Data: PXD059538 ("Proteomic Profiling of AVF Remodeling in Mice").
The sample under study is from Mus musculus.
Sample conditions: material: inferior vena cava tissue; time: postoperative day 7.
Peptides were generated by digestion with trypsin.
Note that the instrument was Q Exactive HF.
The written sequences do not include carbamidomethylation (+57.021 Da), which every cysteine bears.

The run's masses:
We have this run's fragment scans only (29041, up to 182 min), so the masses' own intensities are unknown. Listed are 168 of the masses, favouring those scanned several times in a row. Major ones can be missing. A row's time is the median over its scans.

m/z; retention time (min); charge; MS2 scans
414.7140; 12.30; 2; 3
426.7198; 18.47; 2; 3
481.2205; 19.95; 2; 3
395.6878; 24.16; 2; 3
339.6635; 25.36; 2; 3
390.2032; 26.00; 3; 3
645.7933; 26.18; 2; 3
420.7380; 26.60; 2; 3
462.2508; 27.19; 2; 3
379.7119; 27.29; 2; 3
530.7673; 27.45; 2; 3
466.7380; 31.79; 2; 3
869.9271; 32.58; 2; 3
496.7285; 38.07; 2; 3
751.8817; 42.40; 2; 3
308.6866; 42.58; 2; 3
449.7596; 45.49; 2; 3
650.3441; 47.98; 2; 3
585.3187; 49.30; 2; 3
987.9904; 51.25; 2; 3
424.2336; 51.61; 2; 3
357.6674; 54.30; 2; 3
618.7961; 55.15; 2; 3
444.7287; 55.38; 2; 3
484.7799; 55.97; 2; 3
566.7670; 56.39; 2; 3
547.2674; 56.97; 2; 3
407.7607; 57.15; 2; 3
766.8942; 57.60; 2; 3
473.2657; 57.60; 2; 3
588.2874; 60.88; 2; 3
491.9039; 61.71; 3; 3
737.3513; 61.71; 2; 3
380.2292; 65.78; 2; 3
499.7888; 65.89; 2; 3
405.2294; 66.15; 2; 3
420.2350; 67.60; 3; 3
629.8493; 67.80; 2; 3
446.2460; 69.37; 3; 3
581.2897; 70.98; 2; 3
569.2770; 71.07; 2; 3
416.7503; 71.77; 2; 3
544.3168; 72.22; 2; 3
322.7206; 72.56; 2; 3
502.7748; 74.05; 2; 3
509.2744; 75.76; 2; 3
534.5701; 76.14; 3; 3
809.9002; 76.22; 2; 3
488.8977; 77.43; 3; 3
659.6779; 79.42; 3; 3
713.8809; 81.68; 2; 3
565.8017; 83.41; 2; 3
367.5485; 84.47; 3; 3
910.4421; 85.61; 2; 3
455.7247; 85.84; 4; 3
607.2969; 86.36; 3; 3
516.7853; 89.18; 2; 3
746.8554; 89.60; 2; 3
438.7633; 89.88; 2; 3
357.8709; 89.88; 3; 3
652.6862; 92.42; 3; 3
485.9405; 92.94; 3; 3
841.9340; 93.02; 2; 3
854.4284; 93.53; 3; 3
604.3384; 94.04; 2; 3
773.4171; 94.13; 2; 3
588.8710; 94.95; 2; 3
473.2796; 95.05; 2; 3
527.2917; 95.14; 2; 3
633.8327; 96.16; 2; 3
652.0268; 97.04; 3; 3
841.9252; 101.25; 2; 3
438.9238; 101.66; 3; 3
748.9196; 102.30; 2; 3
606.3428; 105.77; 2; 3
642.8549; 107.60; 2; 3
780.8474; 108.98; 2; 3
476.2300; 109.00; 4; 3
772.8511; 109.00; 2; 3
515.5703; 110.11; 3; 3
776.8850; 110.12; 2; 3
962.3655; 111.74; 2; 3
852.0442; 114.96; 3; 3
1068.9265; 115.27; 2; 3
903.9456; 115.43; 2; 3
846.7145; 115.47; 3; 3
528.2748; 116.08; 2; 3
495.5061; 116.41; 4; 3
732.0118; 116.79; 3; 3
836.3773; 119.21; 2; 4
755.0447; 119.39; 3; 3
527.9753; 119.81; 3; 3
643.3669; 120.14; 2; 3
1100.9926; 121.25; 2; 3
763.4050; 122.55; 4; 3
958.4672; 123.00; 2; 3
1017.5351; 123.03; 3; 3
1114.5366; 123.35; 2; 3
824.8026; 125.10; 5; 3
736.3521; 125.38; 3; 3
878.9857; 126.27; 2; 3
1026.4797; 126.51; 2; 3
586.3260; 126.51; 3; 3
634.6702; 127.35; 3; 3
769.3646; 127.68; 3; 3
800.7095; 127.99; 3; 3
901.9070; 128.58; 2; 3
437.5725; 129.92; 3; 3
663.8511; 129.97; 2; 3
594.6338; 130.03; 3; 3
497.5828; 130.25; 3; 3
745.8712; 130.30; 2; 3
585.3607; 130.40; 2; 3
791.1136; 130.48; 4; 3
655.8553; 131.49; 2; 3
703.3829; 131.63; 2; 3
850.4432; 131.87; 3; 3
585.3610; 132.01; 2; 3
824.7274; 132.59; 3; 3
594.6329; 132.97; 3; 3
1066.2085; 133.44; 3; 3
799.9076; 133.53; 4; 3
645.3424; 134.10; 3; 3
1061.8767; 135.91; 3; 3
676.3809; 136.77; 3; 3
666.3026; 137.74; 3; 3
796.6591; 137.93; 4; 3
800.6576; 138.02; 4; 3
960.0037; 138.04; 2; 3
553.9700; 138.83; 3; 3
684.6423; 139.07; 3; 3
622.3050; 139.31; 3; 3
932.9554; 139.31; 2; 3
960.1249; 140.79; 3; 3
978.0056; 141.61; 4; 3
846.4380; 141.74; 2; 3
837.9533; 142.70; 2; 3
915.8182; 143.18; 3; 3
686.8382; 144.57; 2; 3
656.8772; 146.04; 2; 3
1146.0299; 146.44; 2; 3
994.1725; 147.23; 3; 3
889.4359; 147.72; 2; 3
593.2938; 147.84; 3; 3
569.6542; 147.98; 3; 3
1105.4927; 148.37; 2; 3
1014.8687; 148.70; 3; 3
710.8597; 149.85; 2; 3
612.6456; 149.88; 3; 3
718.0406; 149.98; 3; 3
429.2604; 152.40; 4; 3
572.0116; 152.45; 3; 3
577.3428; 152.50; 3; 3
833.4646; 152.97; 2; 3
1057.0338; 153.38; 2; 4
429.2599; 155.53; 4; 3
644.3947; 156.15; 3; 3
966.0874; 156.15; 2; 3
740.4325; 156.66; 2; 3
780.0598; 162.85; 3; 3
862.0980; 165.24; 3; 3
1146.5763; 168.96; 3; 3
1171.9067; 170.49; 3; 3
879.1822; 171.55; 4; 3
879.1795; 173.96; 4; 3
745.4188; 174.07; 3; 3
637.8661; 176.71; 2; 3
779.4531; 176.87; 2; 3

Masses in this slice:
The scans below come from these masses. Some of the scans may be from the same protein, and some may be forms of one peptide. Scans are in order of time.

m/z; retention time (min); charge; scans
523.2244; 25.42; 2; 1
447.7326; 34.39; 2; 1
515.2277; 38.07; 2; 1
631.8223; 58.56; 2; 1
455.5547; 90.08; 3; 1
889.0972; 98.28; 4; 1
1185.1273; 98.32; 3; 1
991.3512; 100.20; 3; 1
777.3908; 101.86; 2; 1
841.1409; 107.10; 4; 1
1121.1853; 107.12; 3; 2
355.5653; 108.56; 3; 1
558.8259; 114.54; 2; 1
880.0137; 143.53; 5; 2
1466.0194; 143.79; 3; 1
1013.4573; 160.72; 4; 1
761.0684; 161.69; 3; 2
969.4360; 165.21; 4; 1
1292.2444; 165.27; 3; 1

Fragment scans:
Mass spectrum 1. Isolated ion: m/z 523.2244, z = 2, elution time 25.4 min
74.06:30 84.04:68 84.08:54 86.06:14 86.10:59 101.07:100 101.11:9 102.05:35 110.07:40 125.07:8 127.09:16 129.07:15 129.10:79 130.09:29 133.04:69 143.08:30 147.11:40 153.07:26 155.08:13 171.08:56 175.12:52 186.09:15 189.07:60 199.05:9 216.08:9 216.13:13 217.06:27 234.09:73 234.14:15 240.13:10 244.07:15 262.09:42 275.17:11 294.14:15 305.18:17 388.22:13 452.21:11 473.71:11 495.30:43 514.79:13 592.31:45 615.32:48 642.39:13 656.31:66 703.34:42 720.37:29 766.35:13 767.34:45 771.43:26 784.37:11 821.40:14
Peak assignments:
147.11 → y1 +K
234.14 → y2 +S
305.18 → y3 +A
452.21 → y4 +M(+15.99)
656.31 → y6 +GF
784.37 → y7 +Q
262.09 → b2 +CT
129.10 → y1-18
130.09 → y1-17
216.13 → y2-18
388.22 → y4-64
592.31 → y6-64
720.37 → y7-64
766.35 → y7-18
767.34 → y7-17
244.07 → b2-18
133.04 → a1
234.09 → a2
74.06 → T immonium
84.04 → Q-17 immonium
84.08 → K-17 immonium
101.07 → Q immonium
101.11 → K immonium
Best match: CTQGFM(+15.99)ASK (confidence 99%)
Source protein: Vitronectin (Vtn, P29788)

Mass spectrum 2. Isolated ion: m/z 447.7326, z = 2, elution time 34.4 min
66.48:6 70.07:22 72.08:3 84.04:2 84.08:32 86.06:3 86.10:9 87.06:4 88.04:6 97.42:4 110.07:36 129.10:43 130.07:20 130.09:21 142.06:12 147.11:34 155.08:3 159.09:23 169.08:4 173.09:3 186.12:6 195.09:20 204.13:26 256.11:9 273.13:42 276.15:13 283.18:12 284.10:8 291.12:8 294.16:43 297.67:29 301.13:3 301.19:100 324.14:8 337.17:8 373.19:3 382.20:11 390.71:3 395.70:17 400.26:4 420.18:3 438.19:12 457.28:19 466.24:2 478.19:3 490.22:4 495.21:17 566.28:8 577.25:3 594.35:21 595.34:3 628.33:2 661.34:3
Peak assignments:
147.11 → y1 +K
204.13 → y2 +G
301.19 → y3 +P
400.26 → y4 +V
457.28 → y5 +G
297.67 → y6(2+) +H
390.71 → y7(2+) +W
301.13 → b2 +NW
438.19 → b3 +H
495.21 → b4 +G
129.10 → y1-18
130.09 → y1-17
186.12 → y2-18
283.18 → y3-18
382.20 → y7-17(2+)
284.10 → b2-17
420.18 → b3-18
478.19 → b4-17
577.25 → b5-17
87.06 → a1
273.13 → a2
155.08 → internal-PG
195.09 → internal-HG
294.16 → internal-HGV
324.14 → internal-WH
70.07 → P immonium
72.08 → V immonium
84.08 → K-17 immonium
110.07 → H immonium
159.09 → W immonium
Best match: NWHGVPGK (confidence 99%)
Source protein: Vitronectin (Vtn, P29788) (or a close relative)

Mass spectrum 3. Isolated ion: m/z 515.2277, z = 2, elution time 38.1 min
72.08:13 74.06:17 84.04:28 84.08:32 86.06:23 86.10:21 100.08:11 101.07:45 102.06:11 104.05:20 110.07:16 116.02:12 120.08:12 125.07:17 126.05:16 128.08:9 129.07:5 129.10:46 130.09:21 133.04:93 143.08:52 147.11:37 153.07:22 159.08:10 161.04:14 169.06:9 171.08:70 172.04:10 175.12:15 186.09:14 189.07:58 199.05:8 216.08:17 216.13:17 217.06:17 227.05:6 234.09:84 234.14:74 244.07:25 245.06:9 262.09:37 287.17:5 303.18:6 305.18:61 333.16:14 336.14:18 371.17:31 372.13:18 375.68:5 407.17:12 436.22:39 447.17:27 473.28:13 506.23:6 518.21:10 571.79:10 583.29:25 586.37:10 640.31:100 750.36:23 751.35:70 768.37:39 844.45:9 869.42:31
Compared with scan 1, the neutral mass is about 15.99 Da lighter. The peaks in common include that scan's b2, y1, y2 and y3. Moved by the same mass: scan 1's y4 to 436.22, y6 to 640.31, y7 to 768.37.
Peak assignments:
147.11 → y1 +K
234.14 → y2 +S
305.18 → y3 +A
436.22 → y4 +M
583.29 → y5 +F
640.31 → y6 +G
768.37 → y7 +Q
869.42 → y8 +T
262.09 → b2 +CT
447.17 → b4 +QG
129.10 → y1-18
130.09 → y1-17
216.13 → y2-18
287.17 → y3-18
750.36 → y7-18
751.35 → y7-17
375.68 → y7-18(2+)
244.07 → b2-18
372.13 → b3-18
133.04 → a1
234.09 → a2
506.23 → precursor-18(2+)
159.08 → internal-AS
186.09 → internal-QG
333.16 → internal-QGF
336.14 → internal-GFM
407.17 → internal-GFMA
74.06 → T immonium
84.04 → Q-17 immonium
84.08 → K-17 immonium
101.07 → Q immonium
104.05 → M immonium
120.08 → F immonium
Best match: CTQGFMASK (confidence 99%)
Source protein: Vitronectin (Vtn, P29788)

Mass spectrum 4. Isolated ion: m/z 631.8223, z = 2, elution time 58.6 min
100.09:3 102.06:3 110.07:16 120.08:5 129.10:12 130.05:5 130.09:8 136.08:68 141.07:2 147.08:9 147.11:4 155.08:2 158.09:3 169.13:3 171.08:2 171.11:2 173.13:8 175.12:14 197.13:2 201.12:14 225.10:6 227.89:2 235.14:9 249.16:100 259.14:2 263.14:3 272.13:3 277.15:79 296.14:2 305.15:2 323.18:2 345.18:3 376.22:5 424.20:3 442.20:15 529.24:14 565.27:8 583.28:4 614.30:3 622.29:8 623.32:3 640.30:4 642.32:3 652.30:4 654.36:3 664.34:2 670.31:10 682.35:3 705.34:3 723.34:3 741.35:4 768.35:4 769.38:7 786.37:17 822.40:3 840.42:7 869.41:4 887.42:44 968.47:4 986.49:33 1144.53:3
Peak assignments:
147.08 → y1 +Q
305.15 → y3 +SA
442.20 → y4 +H
529.24 → y5 +S
642.32 → y6 +L
786.37 → y8 +GS
887.42 → y9 +T
986.49 → y10 +V
277.15 → b2 +IY
376.22 → b3 +V
130.05 → y1-17
424.20 → y4-18
869.41 → y9-18
968.47 → y10-18
249.16 → a2
173.13 → internal-VT-28
201.12 → internal-VT
225.10 → internal-SH
235.14 → internal-YV-28
263.14 → internal-YV
296.14 → internal-HSA
345.18 → internal-VTGS
110.07 → H immonium
136.08 → Y immonium
Best match: IYVTGSLSHSAQ (confidence 99%)
Source protein: Vitronectin (Vtn, P29788)

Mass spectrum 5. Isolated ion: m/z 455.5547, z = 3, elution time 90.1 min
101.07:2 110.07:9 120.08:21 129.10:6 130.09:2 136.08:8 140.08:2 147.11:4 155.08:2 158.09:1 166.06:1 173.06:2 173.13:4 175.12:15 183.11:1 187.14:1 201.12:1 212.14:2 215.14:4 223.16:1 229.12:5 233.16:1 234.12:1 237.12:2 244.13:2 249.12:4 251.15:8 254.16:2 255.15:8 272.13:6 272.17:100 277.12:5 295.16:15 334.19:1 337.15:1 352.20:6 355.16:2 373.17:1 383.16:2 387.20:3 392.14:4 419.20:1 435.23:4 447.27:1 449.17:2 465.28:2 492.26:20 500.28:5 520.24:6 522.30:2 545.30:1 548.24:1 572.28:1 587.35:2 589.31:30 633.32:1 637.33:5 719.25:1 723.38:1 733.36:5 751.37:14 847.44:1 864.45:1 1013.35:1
Peak assignments:
175.12 → y1 +R
272.17 → y2 +P
435.23 → y3 +Y
492.26 → y4 +G
589.31 → y5 +P
295.16 → y5(2+)
277.12 → b2 +FE
392.14 → b3 +D
449.17 → b4 +G
548.24 → b5 +V
158.09 → y1-17
254.16 → y2-18
255.15 → y2-17
572.28 → y5-17
249.12 → a2
520.24 → a5
155.08 → internal-PG
173.06 → internal-DG
201.12 → internal-LD-28
229.12 → internal-LD
120.08 → F immonium
136.08 → Y immonium
Best match: FEDGVLDPGYPR (confidence 99%)
Source protein: Vitronectin (Vtn, P29788)
Probably mixed in: LHTLGDNLLDPR [z=3] - b2 251.15, b3 352.20, y3 387.20, b4 465.28, y4 500.28, b5 522.30, b6 637.33, b7 751.37, b8 864.45

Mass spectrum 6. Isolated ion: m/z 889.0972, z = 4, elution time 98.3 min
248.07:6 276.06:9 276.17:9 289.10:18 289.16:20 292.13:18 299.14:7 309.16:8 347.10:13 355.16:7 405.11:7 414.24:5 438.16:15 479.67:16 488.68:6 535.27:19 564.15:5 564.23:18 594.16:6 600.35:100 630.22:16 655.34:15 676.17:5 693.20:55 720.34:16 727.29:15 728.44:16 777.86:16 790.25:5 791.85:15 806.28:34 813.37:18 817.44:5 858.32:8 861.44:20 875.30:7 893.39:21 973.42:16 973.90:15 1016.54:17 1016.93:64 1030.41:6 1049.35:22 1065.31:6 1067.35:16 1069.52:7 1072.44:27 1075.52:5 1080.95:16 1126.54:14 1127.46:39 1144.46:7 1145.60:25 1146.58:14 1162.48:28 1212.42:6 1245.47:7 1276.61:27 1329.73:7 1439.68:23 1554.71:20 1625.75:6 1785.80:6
Peak assignments:
276.17 → y2 +TR
600.35 → y5 +PQV
728.44 → y6 +K
1016.54 → y8 +QC
1276.61 → y10 +ME
1439.68 → y11 +Y
720.34 → y11(2+)
1554.71 → y12 +D
777.86 → y12(2+)
1625.75 → y13 +A
813.37 → y13(2+)
1785.80 → y14 +C
893.39 → y14(2+)
973.42 → y15(2+) +C
1016.93 → y16(2+) +S
1080.95 → y17(2+) +Q
1162.48 → y18(2+) +Y
289.10 → b2 +CQ
564.15 → b4 +CD
693.20 → b5 +E
806.28 → b6 +L
1067.35 → b8 +CT
1072.44 → y17-17(2+)
676.17 → b5-17
1049.35 → b8-18
1212.42 → b9-18
248.07 → internal-SC
276.06 → internal-CD
292.13 → internal-YQ
347.10 → internal-CAD
405.11 → internal-CDE
Best match: CQCDELCTYYQSCCADYMEQCKPQVTR (confidence 99%)
Source protein: Vitronectin (Vtn, P29788)

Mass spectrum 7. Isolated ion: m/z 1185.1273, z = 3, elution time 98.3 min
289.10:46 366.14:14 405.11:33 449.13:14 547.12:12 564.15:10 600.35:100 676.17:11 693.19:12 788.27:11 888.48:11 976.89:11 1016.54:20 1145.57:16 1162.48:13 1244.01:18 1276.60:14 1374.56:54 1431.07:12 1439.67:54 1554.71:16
Same neutral mass as scan 6, in a different charge state and at about the same time. The peaks in common include scan 6's b4, b5, y5, y8, y10, y11, y12 and y18(2+).
Peak assignments:
600.35 → y5
888.48 → y7 +CK
1016.54 → y8 +Q
1145.57 → y9 +E
1276.60 → y10 +M
1439.67 → y11 +Y
1554.71 → y12 +D
1162.48 → y18(2+)
1244.01 → y19(2+) +Y
1374.56 → y21(2+) +CT
1431.07 → y22(2+) +L
289.10 → b2 +CQ
449.13 → b3 +C
564.15 → b4 +D
693.19 → b5 +E
547.12 → b4-17
676.17 → b5-17
788.27 → b6-18
405.11 → internal-CDE
Best match: CQCDELCTYYQSCCADYMEQCKPQVTR (confidence 99%)
Source protein: Vitronectin (Vtn, P29788)

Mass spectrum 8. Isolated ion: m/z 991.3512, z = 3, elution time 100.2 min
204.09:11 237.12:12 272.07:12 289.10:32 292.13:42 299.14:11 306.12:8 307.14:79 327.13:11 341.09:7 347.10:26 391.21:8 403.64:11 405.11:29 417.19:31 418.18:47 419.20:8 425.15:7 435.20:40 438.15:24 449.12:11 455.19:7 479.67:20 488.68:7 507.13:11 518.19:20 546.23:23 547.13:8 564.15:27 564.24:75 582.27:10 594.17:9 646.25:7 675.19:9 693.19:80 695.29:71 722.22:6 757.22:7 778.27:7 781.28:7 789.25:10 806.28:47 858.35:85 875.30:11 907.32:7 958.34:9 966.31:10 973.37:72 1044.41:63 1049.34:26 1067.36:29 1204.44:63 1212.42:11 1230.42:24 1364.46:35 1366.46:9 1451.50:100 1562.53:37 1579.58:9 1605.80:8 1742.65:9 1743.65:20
Compared with scan 6, the neutral mass is about 581.33 Da lighter. The peaks in common include that scan's b2, b4, b5, b6 and b8. Moved by the same mass: that scan's y8 to 435.20 (y3 here), y10 to 695.29 (y5 here), y11 to 858.35 (y6 here), y12 to 973.37 (y7 here), y13 to 1044.41 (y8 here).
Peak assignments:
307.14 → y2 +CK
435.20 → y3 +Q
564.24 → y4 +E
695.29 → y5 +M
858.35 → y6 +Y
973.37 → y7 +D
1044.41 → y8 +A
1204.44 → y9 +C
1364.46 → y10 +C
1451.50 → y11 +S
1579.58 → y12 +Q
1742.65 → y13 +Y
289.10 → b2 +CQ
449.12 → b3 +C
564.15 → b4 +D
693.19 → b5 +E
806.28 → b6 +L
966.31 → b7 +C
1067.36 → b8 +T
1230.42 → b9 +Y
417.19 → y3-18
418.18 → y3-17
546.23 → y4-18
1562.53 → y12-17
781.28 → y12-18(2+)
272.07 → b2-17
547.13 → b4-17
675.19 → b5-18
789.25 → b6-17
1049.34 → b8-18
1212.42 → b9-18
292.13 → internal-YQ
299.14 → internal-YY-28
327.13 → internal-YY
347.10 → internal-CAD
405.11 → internal-CDE
425.15 → internal-CTY
455.19 → internal-YYQ
507.13 → internal-CCAD
518.19 → internal-CDEL
Best match: CQCDELCTYYQSCCADYMEQCK (confidence 99%)
Source protein: Vitronectin (Vtn, P29788)

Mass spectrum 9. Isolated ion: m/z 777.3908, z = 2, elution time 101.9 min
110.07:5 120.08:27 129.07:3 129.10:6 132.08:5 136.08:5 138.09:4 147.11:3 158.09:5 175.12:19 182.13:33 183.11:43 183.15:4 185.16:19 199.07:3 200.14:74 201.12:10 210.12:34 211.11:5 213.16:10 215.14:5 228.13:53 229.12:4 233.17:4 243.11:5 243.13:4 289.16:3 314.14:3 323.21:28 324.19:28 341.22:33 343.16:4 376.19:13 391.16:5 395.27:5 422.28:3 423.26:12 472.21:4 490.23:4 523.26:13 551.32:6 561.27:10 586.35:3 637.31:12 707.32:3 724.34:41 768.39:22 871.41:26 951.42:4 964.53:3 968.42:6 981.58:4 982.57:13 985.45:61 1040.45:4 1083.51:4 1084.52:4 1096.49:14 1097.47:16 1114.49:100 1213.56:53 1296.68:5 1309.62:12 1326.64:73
Peak assignments:
175.12 → y1 +R
289.16 → y2 +N
376.19 → y3 +S
523.26 → y4 +F
637.31 → y5 +N
724.34 → y6 +S
871.41 → y7 +F
985.45 → y8 +N
1114.49 → y9 +E
1213.56 → y10 +V
1326.64 → y11 +L
228.13 → b2 +QV
341.22 → b3 +L
158.09 → y1-17
968.42 → y8-17
1096.49 → y9-18
1097.47 → y9-17
1309.62 → y11-17
210.12 → b2-18
211.11 → b2-17
323.21 → b3-18
324.19 → b3-17
422.28 → b4-18
423.26 → b4-17
551.32 → b5-18
200.14 → a2
768.39 → precursor-18(2+)
185.16 → internal-VL-28
201.12 → internal-VE-28
213.16 → internal-VL
229.12 → internal-VE
343.16 → internal-VEN
391.16 → internal-ENF
490.23 → internal-VENF
120.08 → F immonium
Best match: QVLVENFSNFSNR (confidence 99%)
Source protein: Thromboxane-A synthase (Tbxas1, P36423)

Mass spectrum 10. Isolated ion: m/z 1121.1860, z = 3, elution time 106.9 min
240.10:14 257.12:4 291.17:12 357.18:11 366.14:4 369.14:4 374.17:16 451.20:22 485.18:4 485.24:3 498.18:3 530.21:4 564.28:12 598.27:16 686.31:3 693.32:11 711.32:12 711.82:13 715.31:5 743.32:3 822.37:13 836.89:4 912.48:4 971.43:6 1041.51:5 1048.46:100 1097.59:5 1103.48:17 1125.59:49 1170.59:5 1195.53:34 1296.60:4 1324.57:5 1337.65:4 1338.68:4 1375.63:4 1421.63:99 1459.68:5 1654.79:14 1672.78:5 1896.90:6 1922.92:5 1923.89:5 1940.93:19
Peak assignments:
291.17 → y3 +SGK
451.20 → y4 +C
564.28 → y5 +L
693.32 → y6 +E
822.37 → y7 +E
1048.46 → y9 +PE
1195.53 → y10 +F
598.27 → y10(2+)
1324.57 → y11 +E
1421.63 → y12 +P
711.32 → y12(2+)
357.18 → b3 +VEQ
743.32 → b6 +QEE
1125.59 → b9 +ILR
1654.79 → b14
1940.93 → b17 +QGT
1922.92 → b17-18
1923.89 → b17-17
257.12 → internal-QQ
374.17 → internal-PEF
485.18 → internal-PEEE
530.21 → internal-PDTTD
711.82 → y12(2+) iso1
Best match: VEQQEEILRPDTTDQGTPEFPEEELCSGK (confidence 99%)
Source protein: Vitronectin (Vtn, P29788)

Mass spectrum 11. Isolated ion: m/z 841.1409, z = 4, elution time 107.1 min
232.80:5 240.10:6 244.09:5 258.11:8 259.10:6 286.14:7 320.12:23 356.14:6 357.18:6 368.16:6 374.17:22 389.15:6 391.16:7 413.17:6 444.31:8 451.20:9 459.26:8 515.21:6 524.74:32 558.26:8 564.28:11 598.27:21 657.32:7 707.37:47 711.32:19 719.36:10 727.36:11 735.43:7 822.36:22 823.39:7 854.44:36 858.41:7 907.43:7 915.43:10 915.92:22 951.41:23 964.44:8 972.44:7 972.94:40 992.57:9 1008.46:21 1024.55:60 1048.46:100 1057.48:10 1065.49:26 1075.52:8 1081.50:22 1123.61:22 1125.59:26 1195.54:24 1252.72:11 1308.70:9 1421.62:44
Same neutral mass as scan 10, in a different charge state and at about the same time. Shared peaks include scan 10's y4, y5, y7, y9, y10, y10(2+), y12 and y12(2+).
Peak assignments:
451.20 → y4
564.28 → y5 +L
822.36 → y7 +EE
951.41 → y8 +E
1048.46 → y9 +P
524.74 → y9(2+)
1195.54 → y10 +F
598.27 → y10(2+)
1421.62 → y12 +PE
711.32 → y12(2+)
357.18 → b3 +VEQ
1125.59 → b9
356.14 → internal-PEE
374.17 → internal-PEF
Best match: VEQQEEILRPDTTDQGTPEFPEEELCSGK (confidence 90%)
Source protein: Vitronectin (Vtn, P29788)

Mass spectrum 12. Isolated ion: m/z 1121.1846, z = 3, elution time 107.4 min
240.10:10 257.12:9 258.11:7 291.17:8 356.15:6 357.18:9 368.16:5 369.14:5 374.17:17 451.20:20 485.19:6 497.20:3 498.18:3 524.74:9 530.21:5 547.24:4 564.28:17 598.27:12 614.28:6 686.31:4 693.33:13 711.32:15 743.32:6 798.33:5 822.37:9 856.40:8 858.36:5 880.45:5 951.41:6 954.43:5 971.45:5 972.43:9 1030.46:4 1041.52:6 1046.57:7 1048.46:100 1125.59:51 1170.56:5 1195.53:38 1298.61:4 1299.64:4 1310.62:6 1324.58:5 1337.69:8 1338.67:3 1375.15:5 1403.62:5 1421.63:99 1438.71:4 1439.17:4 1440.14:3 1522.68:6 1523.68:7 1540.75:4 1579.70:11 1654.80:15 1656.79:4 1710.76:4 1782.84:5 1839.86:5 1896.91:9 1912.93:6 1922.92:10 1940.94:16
The same neutral mass as scan 11, at another charge and at about the same time. Shared peaks include scan 11's y7, y8, y9, y9(2+), y10, y10(2+), y12 and y12(2+).
Peak assignments:
291.17 → y3 +SGK
451.20 → y4 +C
564.28 → y5 +L
693.33 → y6 +E
822.37 → y7 +E
951.41 → y8 +E
1048.46 → y9 +P
524.74 → y9(2+)
1195.53 → y10 +F
598.27 → y10(2+)
1324.58 → y11 +E
1421.63 → y12 +P
711.32 → y12(2+)
1522.68 → y13 +T
1579.70 → y14 +G
1439.17 → y25(2+)
357.18 → b3 +VEQ
614.28 → b5 +QE
743.32 → b6 +E
856.40 → b7 +I
1125.59 → b9 +LR
1438.71 → b12 +PDT
1654.80 → b14 +TD
1782.84 → b15 +Q
1839.86 → b16 +G
1940.94 → b17 +T
1030.46 → y9-18
1403.62 → y12-18
1922.92 → b17-18
1912.93 → a17
240.10 → internal-EQ-18
257.12 → internal-QQ
258.11 → internal-EQ
356.15 → internal-PEE
374.17 → internal-PEF
485.19 → internal-PEEE
530.21 → internal-PDTTD
1523.68 → y13 iso1
Best match: VEQQEEILRPDTTDQGTPEFPEEELCSGK (confidence 99%)
Source protein: Vitronectin (Vtn, P29788)

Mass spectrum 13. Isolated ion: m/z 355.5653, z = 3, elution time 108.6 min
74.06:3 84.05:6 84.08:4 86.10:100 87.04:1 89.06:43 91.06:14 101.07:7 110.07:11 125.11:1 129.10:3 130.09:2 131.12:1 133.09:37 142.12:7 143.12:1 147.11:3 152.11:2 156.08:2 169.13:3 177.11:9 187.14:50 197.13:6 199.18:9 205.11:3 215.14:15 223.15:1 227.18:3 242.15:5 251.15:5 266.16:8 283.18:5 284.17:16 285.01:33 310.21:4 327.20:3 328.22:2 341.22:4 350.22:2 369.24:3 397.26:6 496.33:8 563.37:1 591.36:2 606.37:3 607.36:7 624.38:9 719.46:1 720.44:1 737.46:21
Peak assignments:
147.11 → y1 +K
74.06 → y1(2+)
284.17 → y2 +H
397.26 → y3 +L
496.33 → y4 +V
624.38 → y5 +Q
737.46 → y6 +L
369.24 → y6(2+)
215.14 → b2 +LT
328.22 → b3 +I
129.10 → y1-18
130.09 → y1-17
266.16 → y2-18
607.36 → y5-17
720.44 → y6-17
197.13 → b2-18
310.21 → b3-18
187.14 → a2
199.18 → internal-IL-28
223.15 → internal-LH-28
227.18 → internal-IL
242.15 → internal-LQ
251.15 → internal-LH
341.22 → internal-LQV
350.22 → internal-VLH
84.05 → Q-17 immonium
84.08 → K-17 immonium
86.10 → L/I immonium
101.07 → Q immonium
110.07 → H immonium
Best match: LTILQVLHK (confidence 99%)
Source protein: Thromboxane-A synthase (Tbxas1, P36423)

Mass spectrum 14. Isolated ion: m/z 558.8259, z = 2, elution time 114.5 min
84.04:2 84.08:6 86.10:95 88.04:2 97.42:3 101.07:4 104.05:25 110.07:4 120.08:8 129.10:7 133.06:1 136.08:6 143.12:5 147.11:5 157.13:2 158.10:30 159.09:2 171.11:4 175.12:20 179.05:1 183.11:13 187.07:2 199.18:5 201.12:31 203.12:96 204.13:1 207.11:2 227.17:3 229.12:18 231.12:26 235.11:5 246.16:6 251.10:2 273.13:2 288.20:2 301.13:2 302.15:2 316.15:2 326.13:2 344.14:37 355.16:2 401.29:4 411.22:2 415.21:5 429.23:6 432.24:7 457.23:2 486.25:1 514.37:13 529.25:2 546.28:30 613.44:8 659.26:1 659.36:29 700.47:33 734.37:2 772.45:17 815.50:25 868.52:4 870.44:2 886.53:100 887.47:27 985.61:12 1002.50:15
Peak assignments:
175.12 → y1 +R
288.20 → y2 +L
401.29 → y3 +L
514.37 → y4 +L
613.44 → y5 +V
700.47 → y6 +S
815.50 → y7 +D
886.53 → y8 +A
985.61 → y9 +V
231.12 → b2 +MV
302.15 → b3 +A
868.52 → y8-18
203.12 → a2
143.12 → internal-VA-28
171.11 → internal-VA
187.07 → internal-AD
199.18 → internal-LL-28
227.17 → internal-LL
86.10 → L/I immonium
88.04 → D immonium
104.05 → M immonium
Best match: MVADSVLLLR (confidence 99%)
Source protein: Thromboxane-A synthase (Tbxas1, P36423)

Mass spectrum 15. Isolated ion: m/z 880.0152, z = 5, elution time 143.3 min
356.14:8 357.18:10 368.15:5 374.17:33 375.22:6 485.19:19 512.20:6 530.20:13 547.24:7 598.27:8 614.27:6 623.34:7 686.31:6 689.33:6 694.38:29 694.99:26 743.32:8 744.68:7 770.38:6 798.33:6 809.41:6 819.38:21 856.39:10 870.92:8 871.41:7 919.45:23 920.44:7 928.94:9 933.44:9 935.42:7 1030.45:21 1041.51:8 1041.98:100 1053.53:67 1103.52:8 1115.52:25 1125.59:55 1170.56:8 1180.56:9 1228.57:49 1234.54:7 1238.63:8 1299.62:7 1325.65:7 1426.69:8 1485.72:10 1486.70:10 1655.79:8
Relative to scan 10, this peptide measures about 1034.50 Da heavier. Shared peaks include that scan's b3, b6 and b9. Moved by the same mass, divided by the ion's charge: that scan's y3 to 1325.65 (y12 here), y4 to 1485.72 (y13 here), y10(2+) to 1115.52 (y19(2+) here), y12(2+) to 1228.57 (y21(2+) here).
Peak assignments:
375.22 → y3 +DLK
623.34 → y5 +FT
694.38 → y6 +A
809.41 → y7 +D
1053.53 → y9 +PF
1238.63 → y11 +GK
1325.65 → y12 +S
1485.72 → y13 +C
928.94 → y16(2+) +EEL
1041.98 → y18(2+) +PE
694.99 → y18(3+)
1115.52 → y19(2+) +F
1228.57 → y21(2+) +PE
819.38 → y21(3+)
357.18 → b3 +VEQ
614.27 → b5 +QE
743.32 → b6 +E
856.39 → b7 +I
1125.59 → b9 +LR
770.38 → b13(2+)
920.44 → b16(2+) +DQG
356.14 → internal-PEE
374.17 → internal-PEF
485.19 → internal-PEEE
598.27 → internal-PEEEL
Best match: VEQQEEILRPDTTDQGTPEFPEEELCSGKPFDAFTDLK (confidence 99%)
Source protein: Vitronectin (Vtn, P29788)

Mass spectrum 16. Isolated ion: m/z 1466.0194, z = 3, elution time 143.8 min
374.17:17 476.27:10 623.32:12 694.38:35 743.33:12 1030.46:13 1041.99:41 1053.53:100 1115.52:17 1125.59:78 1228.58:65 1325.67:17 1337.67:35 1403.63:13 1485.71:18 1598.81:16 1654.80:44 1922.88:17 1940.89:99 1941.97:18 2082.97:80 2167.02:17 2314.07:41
Same neutral mass as scan 15, in a different charge state. Recurring here: that scan's b9, y6, y9, y12, y13, y18(2+), y19(2+) and y21(2+).
Peak assignments:
476.27 → y4
694.38 → y6 +AF
1053.53 → y9 +PFD
1325.67 → y12 +SGK
1485.71 → y13 +C
1598.81 → y14 +L
2082.97 → y18
1041.99 → y18(2+)
1115.52 → y19(2+) +F
1228.58 → y21(2+) +PE
743.33 → b6
1125.59 → b9 +ILR
1337.67 → b11 +PD
1654.80 → b14 +TTD
1940.89 → b17 +QGT
2167.02 → b19 +PE
2314.07 → b20 +F
1922.88 → b17-18
374.17 → internal-PEF
Best match: VEQQEEILRPDTTDQGTPEFPEEELCSGKPFDAFTDLK (confidence 90%)
Source protein: Vitronectin (Vtn, P29788)

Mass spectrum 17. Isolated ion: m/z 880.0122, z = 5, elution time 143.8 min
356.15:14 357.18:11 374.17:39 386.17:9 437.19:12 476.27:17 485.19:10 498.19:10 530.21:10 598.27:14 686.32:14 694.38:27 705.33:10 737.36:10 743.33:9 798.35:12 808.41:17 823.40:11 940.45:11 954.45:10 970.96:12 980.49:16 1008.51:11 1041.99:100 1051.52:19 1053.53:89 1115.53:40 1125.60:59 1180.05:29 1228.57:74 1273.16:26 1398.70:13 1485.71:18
Same neutral mass as scan 16, at another charge and at about the same time. Recurring here: scan 16's b9, y4, y6, y9, y13, y18(2+), y19(2+) and y21(2+).
Peak assignments:
476.27 → y4
694.38 → y6 +AF
1053.53 → y9 +PFD
1485.71 → y13
1041.99 → y18(2+)
1115.53 → y19(2+) +F
1180.05 → y20(2+) +E
1228.57 → y21(2+) +P
357.18 → b3 +VEQ
743.33 → b6 +QEE
1125.60 → b9 +ILR
970.96 → b17(2+)
356.15 → internal-PEE
374.17 → internal-PEF
386.17 → internal-EQQ
485.19 → internal-PEEE
530.21 → internal-PDTTD
598.27 → internal-PEEEL
Best match: VEQQEEILRPDTTDQGTPEFPEEELCSGKPFDAFTDLK (confidence 90%)
Source protein: Vitronectin (Vtn, P29788)

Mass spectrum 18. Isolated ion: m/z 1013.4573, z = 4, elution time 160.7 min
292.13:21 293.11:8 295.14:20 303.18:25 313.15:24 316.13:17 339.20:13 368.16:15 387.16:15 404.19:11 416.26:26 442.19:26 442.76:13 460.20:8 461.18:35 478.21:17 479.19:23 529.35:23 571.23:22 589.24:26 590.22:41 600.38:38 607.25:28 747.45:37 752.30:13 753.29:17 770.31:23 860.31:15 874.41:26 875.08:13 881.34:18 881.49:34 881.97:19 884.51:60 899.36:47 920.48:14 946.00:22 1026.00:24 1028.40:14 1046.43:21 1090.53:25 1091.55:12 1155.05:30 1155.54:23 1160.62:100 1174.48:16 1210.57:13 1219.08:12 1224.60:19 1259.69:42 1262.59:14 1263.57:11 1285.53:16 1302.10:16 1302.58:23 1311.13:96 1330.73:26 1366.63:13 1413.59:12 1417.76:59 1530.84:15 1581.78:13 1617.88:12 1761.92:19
Peak assignments:
303.18 → y2 +QR
416.26 → y3 +L
529.35 → y4 +L
600.38 → y5 +A
747.45 → y6 +F
884.51 → y7 +H
442.76 → y7(2+)
1160.62 → y9 +FE
1259.69 → y10 +V
1330.73 → y11 +A
1417.76 → y12 +S
1530.84 → y13 +L
1617.88 → y14 +S
1761.92 → y16 +GS
946.00 → y17(2+) +E
1026.00 → y18(2+) +C
1090.53 → y19(2+) +E
1155.05 → y20(2+) +E
1219.08 → y21(2+) +Q
1262.59 → y22(2+) +S
1311.13 → y23(2+) +P
874.41 → y23(3+)
292.13 → b2 +QY
478.21 → b3 +W
607.25 → b4 +E
770.31 → b5 +Y
899.36 → b6 +E
1046.43 → b7 +F
1174.48 → b8 +Q
1210.57 → y21-17(2+)
1302.10 → y23-18(2+)
1302.58 → y23-17(2+)
1366.63 → y24-17(2+)
460.20 → b3-18
461.18 → b3-17
589.24 → b4-18
590.22 → b4-17
752.30 → b5-18
753.29 → b5-17
881.34 → b6-18
1028.40 → b7-18
1285.53 → b9-17
1413.59 → b10-17
293.11 → internal-EY
295.14 → internal-QPS-18
313.15 → internal-QPS
316.13 → internal-WE
404.19 → internal-FQQ
442.19 → internal-PSQE
479.19 → internal-YWE
571.23 → internal-PSQEE
Best match: QYWEYEFQQQPSQEECEGSSLSAVFEHFALLQR (confidence 99%)
Source protein: Vitronectin (Vtn, P29788)

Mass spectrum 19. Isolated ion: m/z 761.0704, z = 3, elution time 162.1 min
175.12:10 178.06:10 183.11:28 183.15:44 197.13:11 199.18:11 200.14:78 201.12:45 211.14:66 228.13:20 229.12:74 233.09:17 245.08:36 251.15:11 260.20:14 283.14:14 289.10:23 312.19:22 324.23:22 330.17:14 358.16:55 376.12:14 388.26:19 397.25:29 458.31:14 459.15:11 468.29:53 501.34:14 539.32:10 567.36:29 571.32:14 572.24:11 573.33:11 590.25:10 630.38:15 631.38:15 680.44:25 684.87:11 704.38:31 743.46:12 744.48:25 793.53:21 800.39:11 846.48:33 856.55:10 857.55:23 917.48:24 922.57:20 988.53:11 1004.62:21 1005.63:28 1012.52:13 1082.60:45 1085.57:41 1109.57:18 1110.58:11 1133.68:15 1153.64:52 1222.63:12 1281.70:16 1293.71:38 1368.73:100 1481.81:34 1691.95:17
Peak assignments:
260.20 → y2 +LK
397.25 → y3 +H
468.29 → y4 +A
567.36 → y5 +V
680.44 → y6 +L
793.53 → y7 +L
922.57 → y8 +E
1082.60 → y9 +C
1153.64 → y10 +A
1281.70 → y11 +Q
1368.73 → y12 +S
684.87 → y12(2+)
1481.81 → y13 +I
1691.95 → y15 +PL
846.48 → y15(2+)
229.12 → b2 +LD
358.16 → b3 +E
590.25 → b5 +MT
800.39 → b7 +PL
572.24 → b5-18
201.12 → a2
330.17 → a3
183.15 → internal-PL-28
211.14 → internal-PL
233.09 → internal-MT
245.08 → internal-DE
251.15 → internal-HL
312.19 → internal-TPL
324.23 → internal-PLI
376.12 → internal-DEM
539.32 → internal-PLISQ
Best match: LDEMTPLISQACELLVAHLK (confidence 99%)
Source protein: Thromboxane-A synthase (Tbxas1, P36423)

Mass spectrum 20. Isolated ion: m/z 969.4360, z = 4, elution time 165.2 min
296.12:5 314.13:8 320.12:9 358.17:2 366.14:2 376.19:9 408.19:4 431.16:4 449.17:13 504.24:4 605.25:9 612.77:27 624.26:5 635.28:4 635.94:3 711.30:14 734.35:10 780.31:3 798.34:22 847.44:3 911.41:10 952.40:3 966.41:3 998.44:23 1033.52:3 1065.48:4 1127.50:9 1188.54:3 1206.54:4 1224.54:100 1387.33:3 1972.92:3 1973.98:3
Peak assignments:
408.19 → y3 +CTK
624.26 → y5 +SE
711.30 → y6 +S
798.34 → y7 +S
911.41 → y8 +L
998.44 → y9 +S
1127.50 → y10 +E
1224.54 → y11 +P
612.77 → y11(2+)
376.19 → b3 +DFL
504.24 → b4 +Q
635.28 → b5 +M
734.35 → b6 +V
847.44 → b7 +L
1033.52 → b9 +DA
1972.92 → b18
780.31 → y7-18
1206.54 → y11-18
358.17 → b3-18
296.12 → internal-PES-18
314.13 → internal-PES
320.12 → internal-GFD
449.17 → internal-EGFD
Best match: DFLQMVLDAQHSMNSVGVEGFDMVPESLSSSECTK (confidence 90%)
Source protein: Thromboxane-A synthase (Tbxas1, P36423)

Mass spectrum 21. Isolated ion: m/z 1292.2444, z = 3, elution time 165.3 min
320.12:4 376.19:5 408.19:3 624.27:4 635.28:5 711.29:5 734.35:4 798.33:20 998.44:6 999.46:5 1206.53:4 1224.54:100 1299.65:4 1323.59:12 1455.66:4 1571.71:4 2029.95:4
The same neutral mass as scan 20, at another charge and at about the same time. The peaks in common include that scan's b5, b6, y3, y5, y6, y7, y9 and y11.
Peak assignments:
408.19 → y3 +CTK
624.27 → y5 +SE
711.29 → y6 +S
798.33 → y7 +S
998.44 → y9 +SL
1224.54 → y11 +PE
1323.59 → y12 +V
376.19 → b3 +DFL
635.28 → b5 +QM
734.35 → b6 +V
1206.53 → y11-18
320.12 → internal-GFD
Best match: DFLQMVLDAQHSMNSVGVEGFDMVPESLSSSECTK (confidence 90%)
Source protein: Thromboxane-A synthase (Tbxas1, P36423)

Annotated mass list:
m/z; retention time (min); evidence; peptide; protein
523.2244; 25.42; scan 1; CTQGFM(+15.99)ASK; Vtn
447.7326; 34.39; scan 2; NWHGVPGK; Vtn (or a close relative)
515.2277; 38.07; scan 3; CTQGFMASK; Vtn
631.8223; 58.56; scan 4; IYVTGSLSHSAQ; Vtn
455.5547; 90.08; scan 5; FEDGVLDPGYPR; Vtn
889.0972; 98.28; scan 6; CQCDELCTYYQSCCADYMEQCKPQVTR; Vtn
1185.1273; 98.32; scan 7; CQCDELCTYYQSCCADYMEQCKPQVTR; Vtn
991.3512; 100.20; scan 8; CQCDELCTYYQSCCADYMEQCK; Vtn
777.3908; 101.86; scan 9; QVLVENFSNFSNR; Tbxas1
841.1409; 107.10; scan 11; VEQQEEILRPDTTDQGTPEFPEEELCSGK; Vtn
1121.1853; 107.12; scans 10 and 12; VEQQEEILRPDTTDQGTPEFPEEELCSGK; Vtn
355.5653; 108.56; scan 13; LTILQVLHK; Tbxas1
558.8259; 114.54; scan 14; MVADSVLLLR; Tbxas1
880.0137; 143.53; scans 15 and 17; VEQQEEILRPDTTDQGTPEFPEEELCSGKPFDAFTDLK; Vtn
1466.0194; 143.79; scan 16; VEQQEEILRPDTTDQGTPEFPEEELCSGKPFDAFTDLK; Vtn
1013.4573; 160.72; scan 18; QYWEYEFQQQPSQEECEGSSLSAVFEHFALLQR; Vtn
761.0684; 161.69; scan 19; LDEMTPLISQACELLVAHLK; Tbxas1
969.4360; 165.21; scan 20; DFLQMVLDAQHSMNSVGVEGFDMVPESLSSSECTK; Tbxas1
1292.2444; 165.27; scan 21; DFLQMVLDAQHSMNSVGVEGFDMVPESLSSSECTK; Tbxas1

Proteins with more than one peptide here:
- Scans 1, 2, 3, 4, 5, 6, 7, 8, 10, 11, 12, 15, 16, 17 and 18: 9 peptides of Vitronectin (Vtn, P29788). These scans cover residues 28-36, 38-64, 130-167, 229-240, 277-309, 337-344 and 353-364 of its 478 residues. 1 of the peptides could also come from a close relative.
- Scans 9, 13, 14, 19, 20 and 21: 5 peptides of Thromboxane-A synthase (Tbxas1, P36423). These scans cover residues 98-110, 119-128, 148-167, 277-311 and 491-499 of its 533 residues.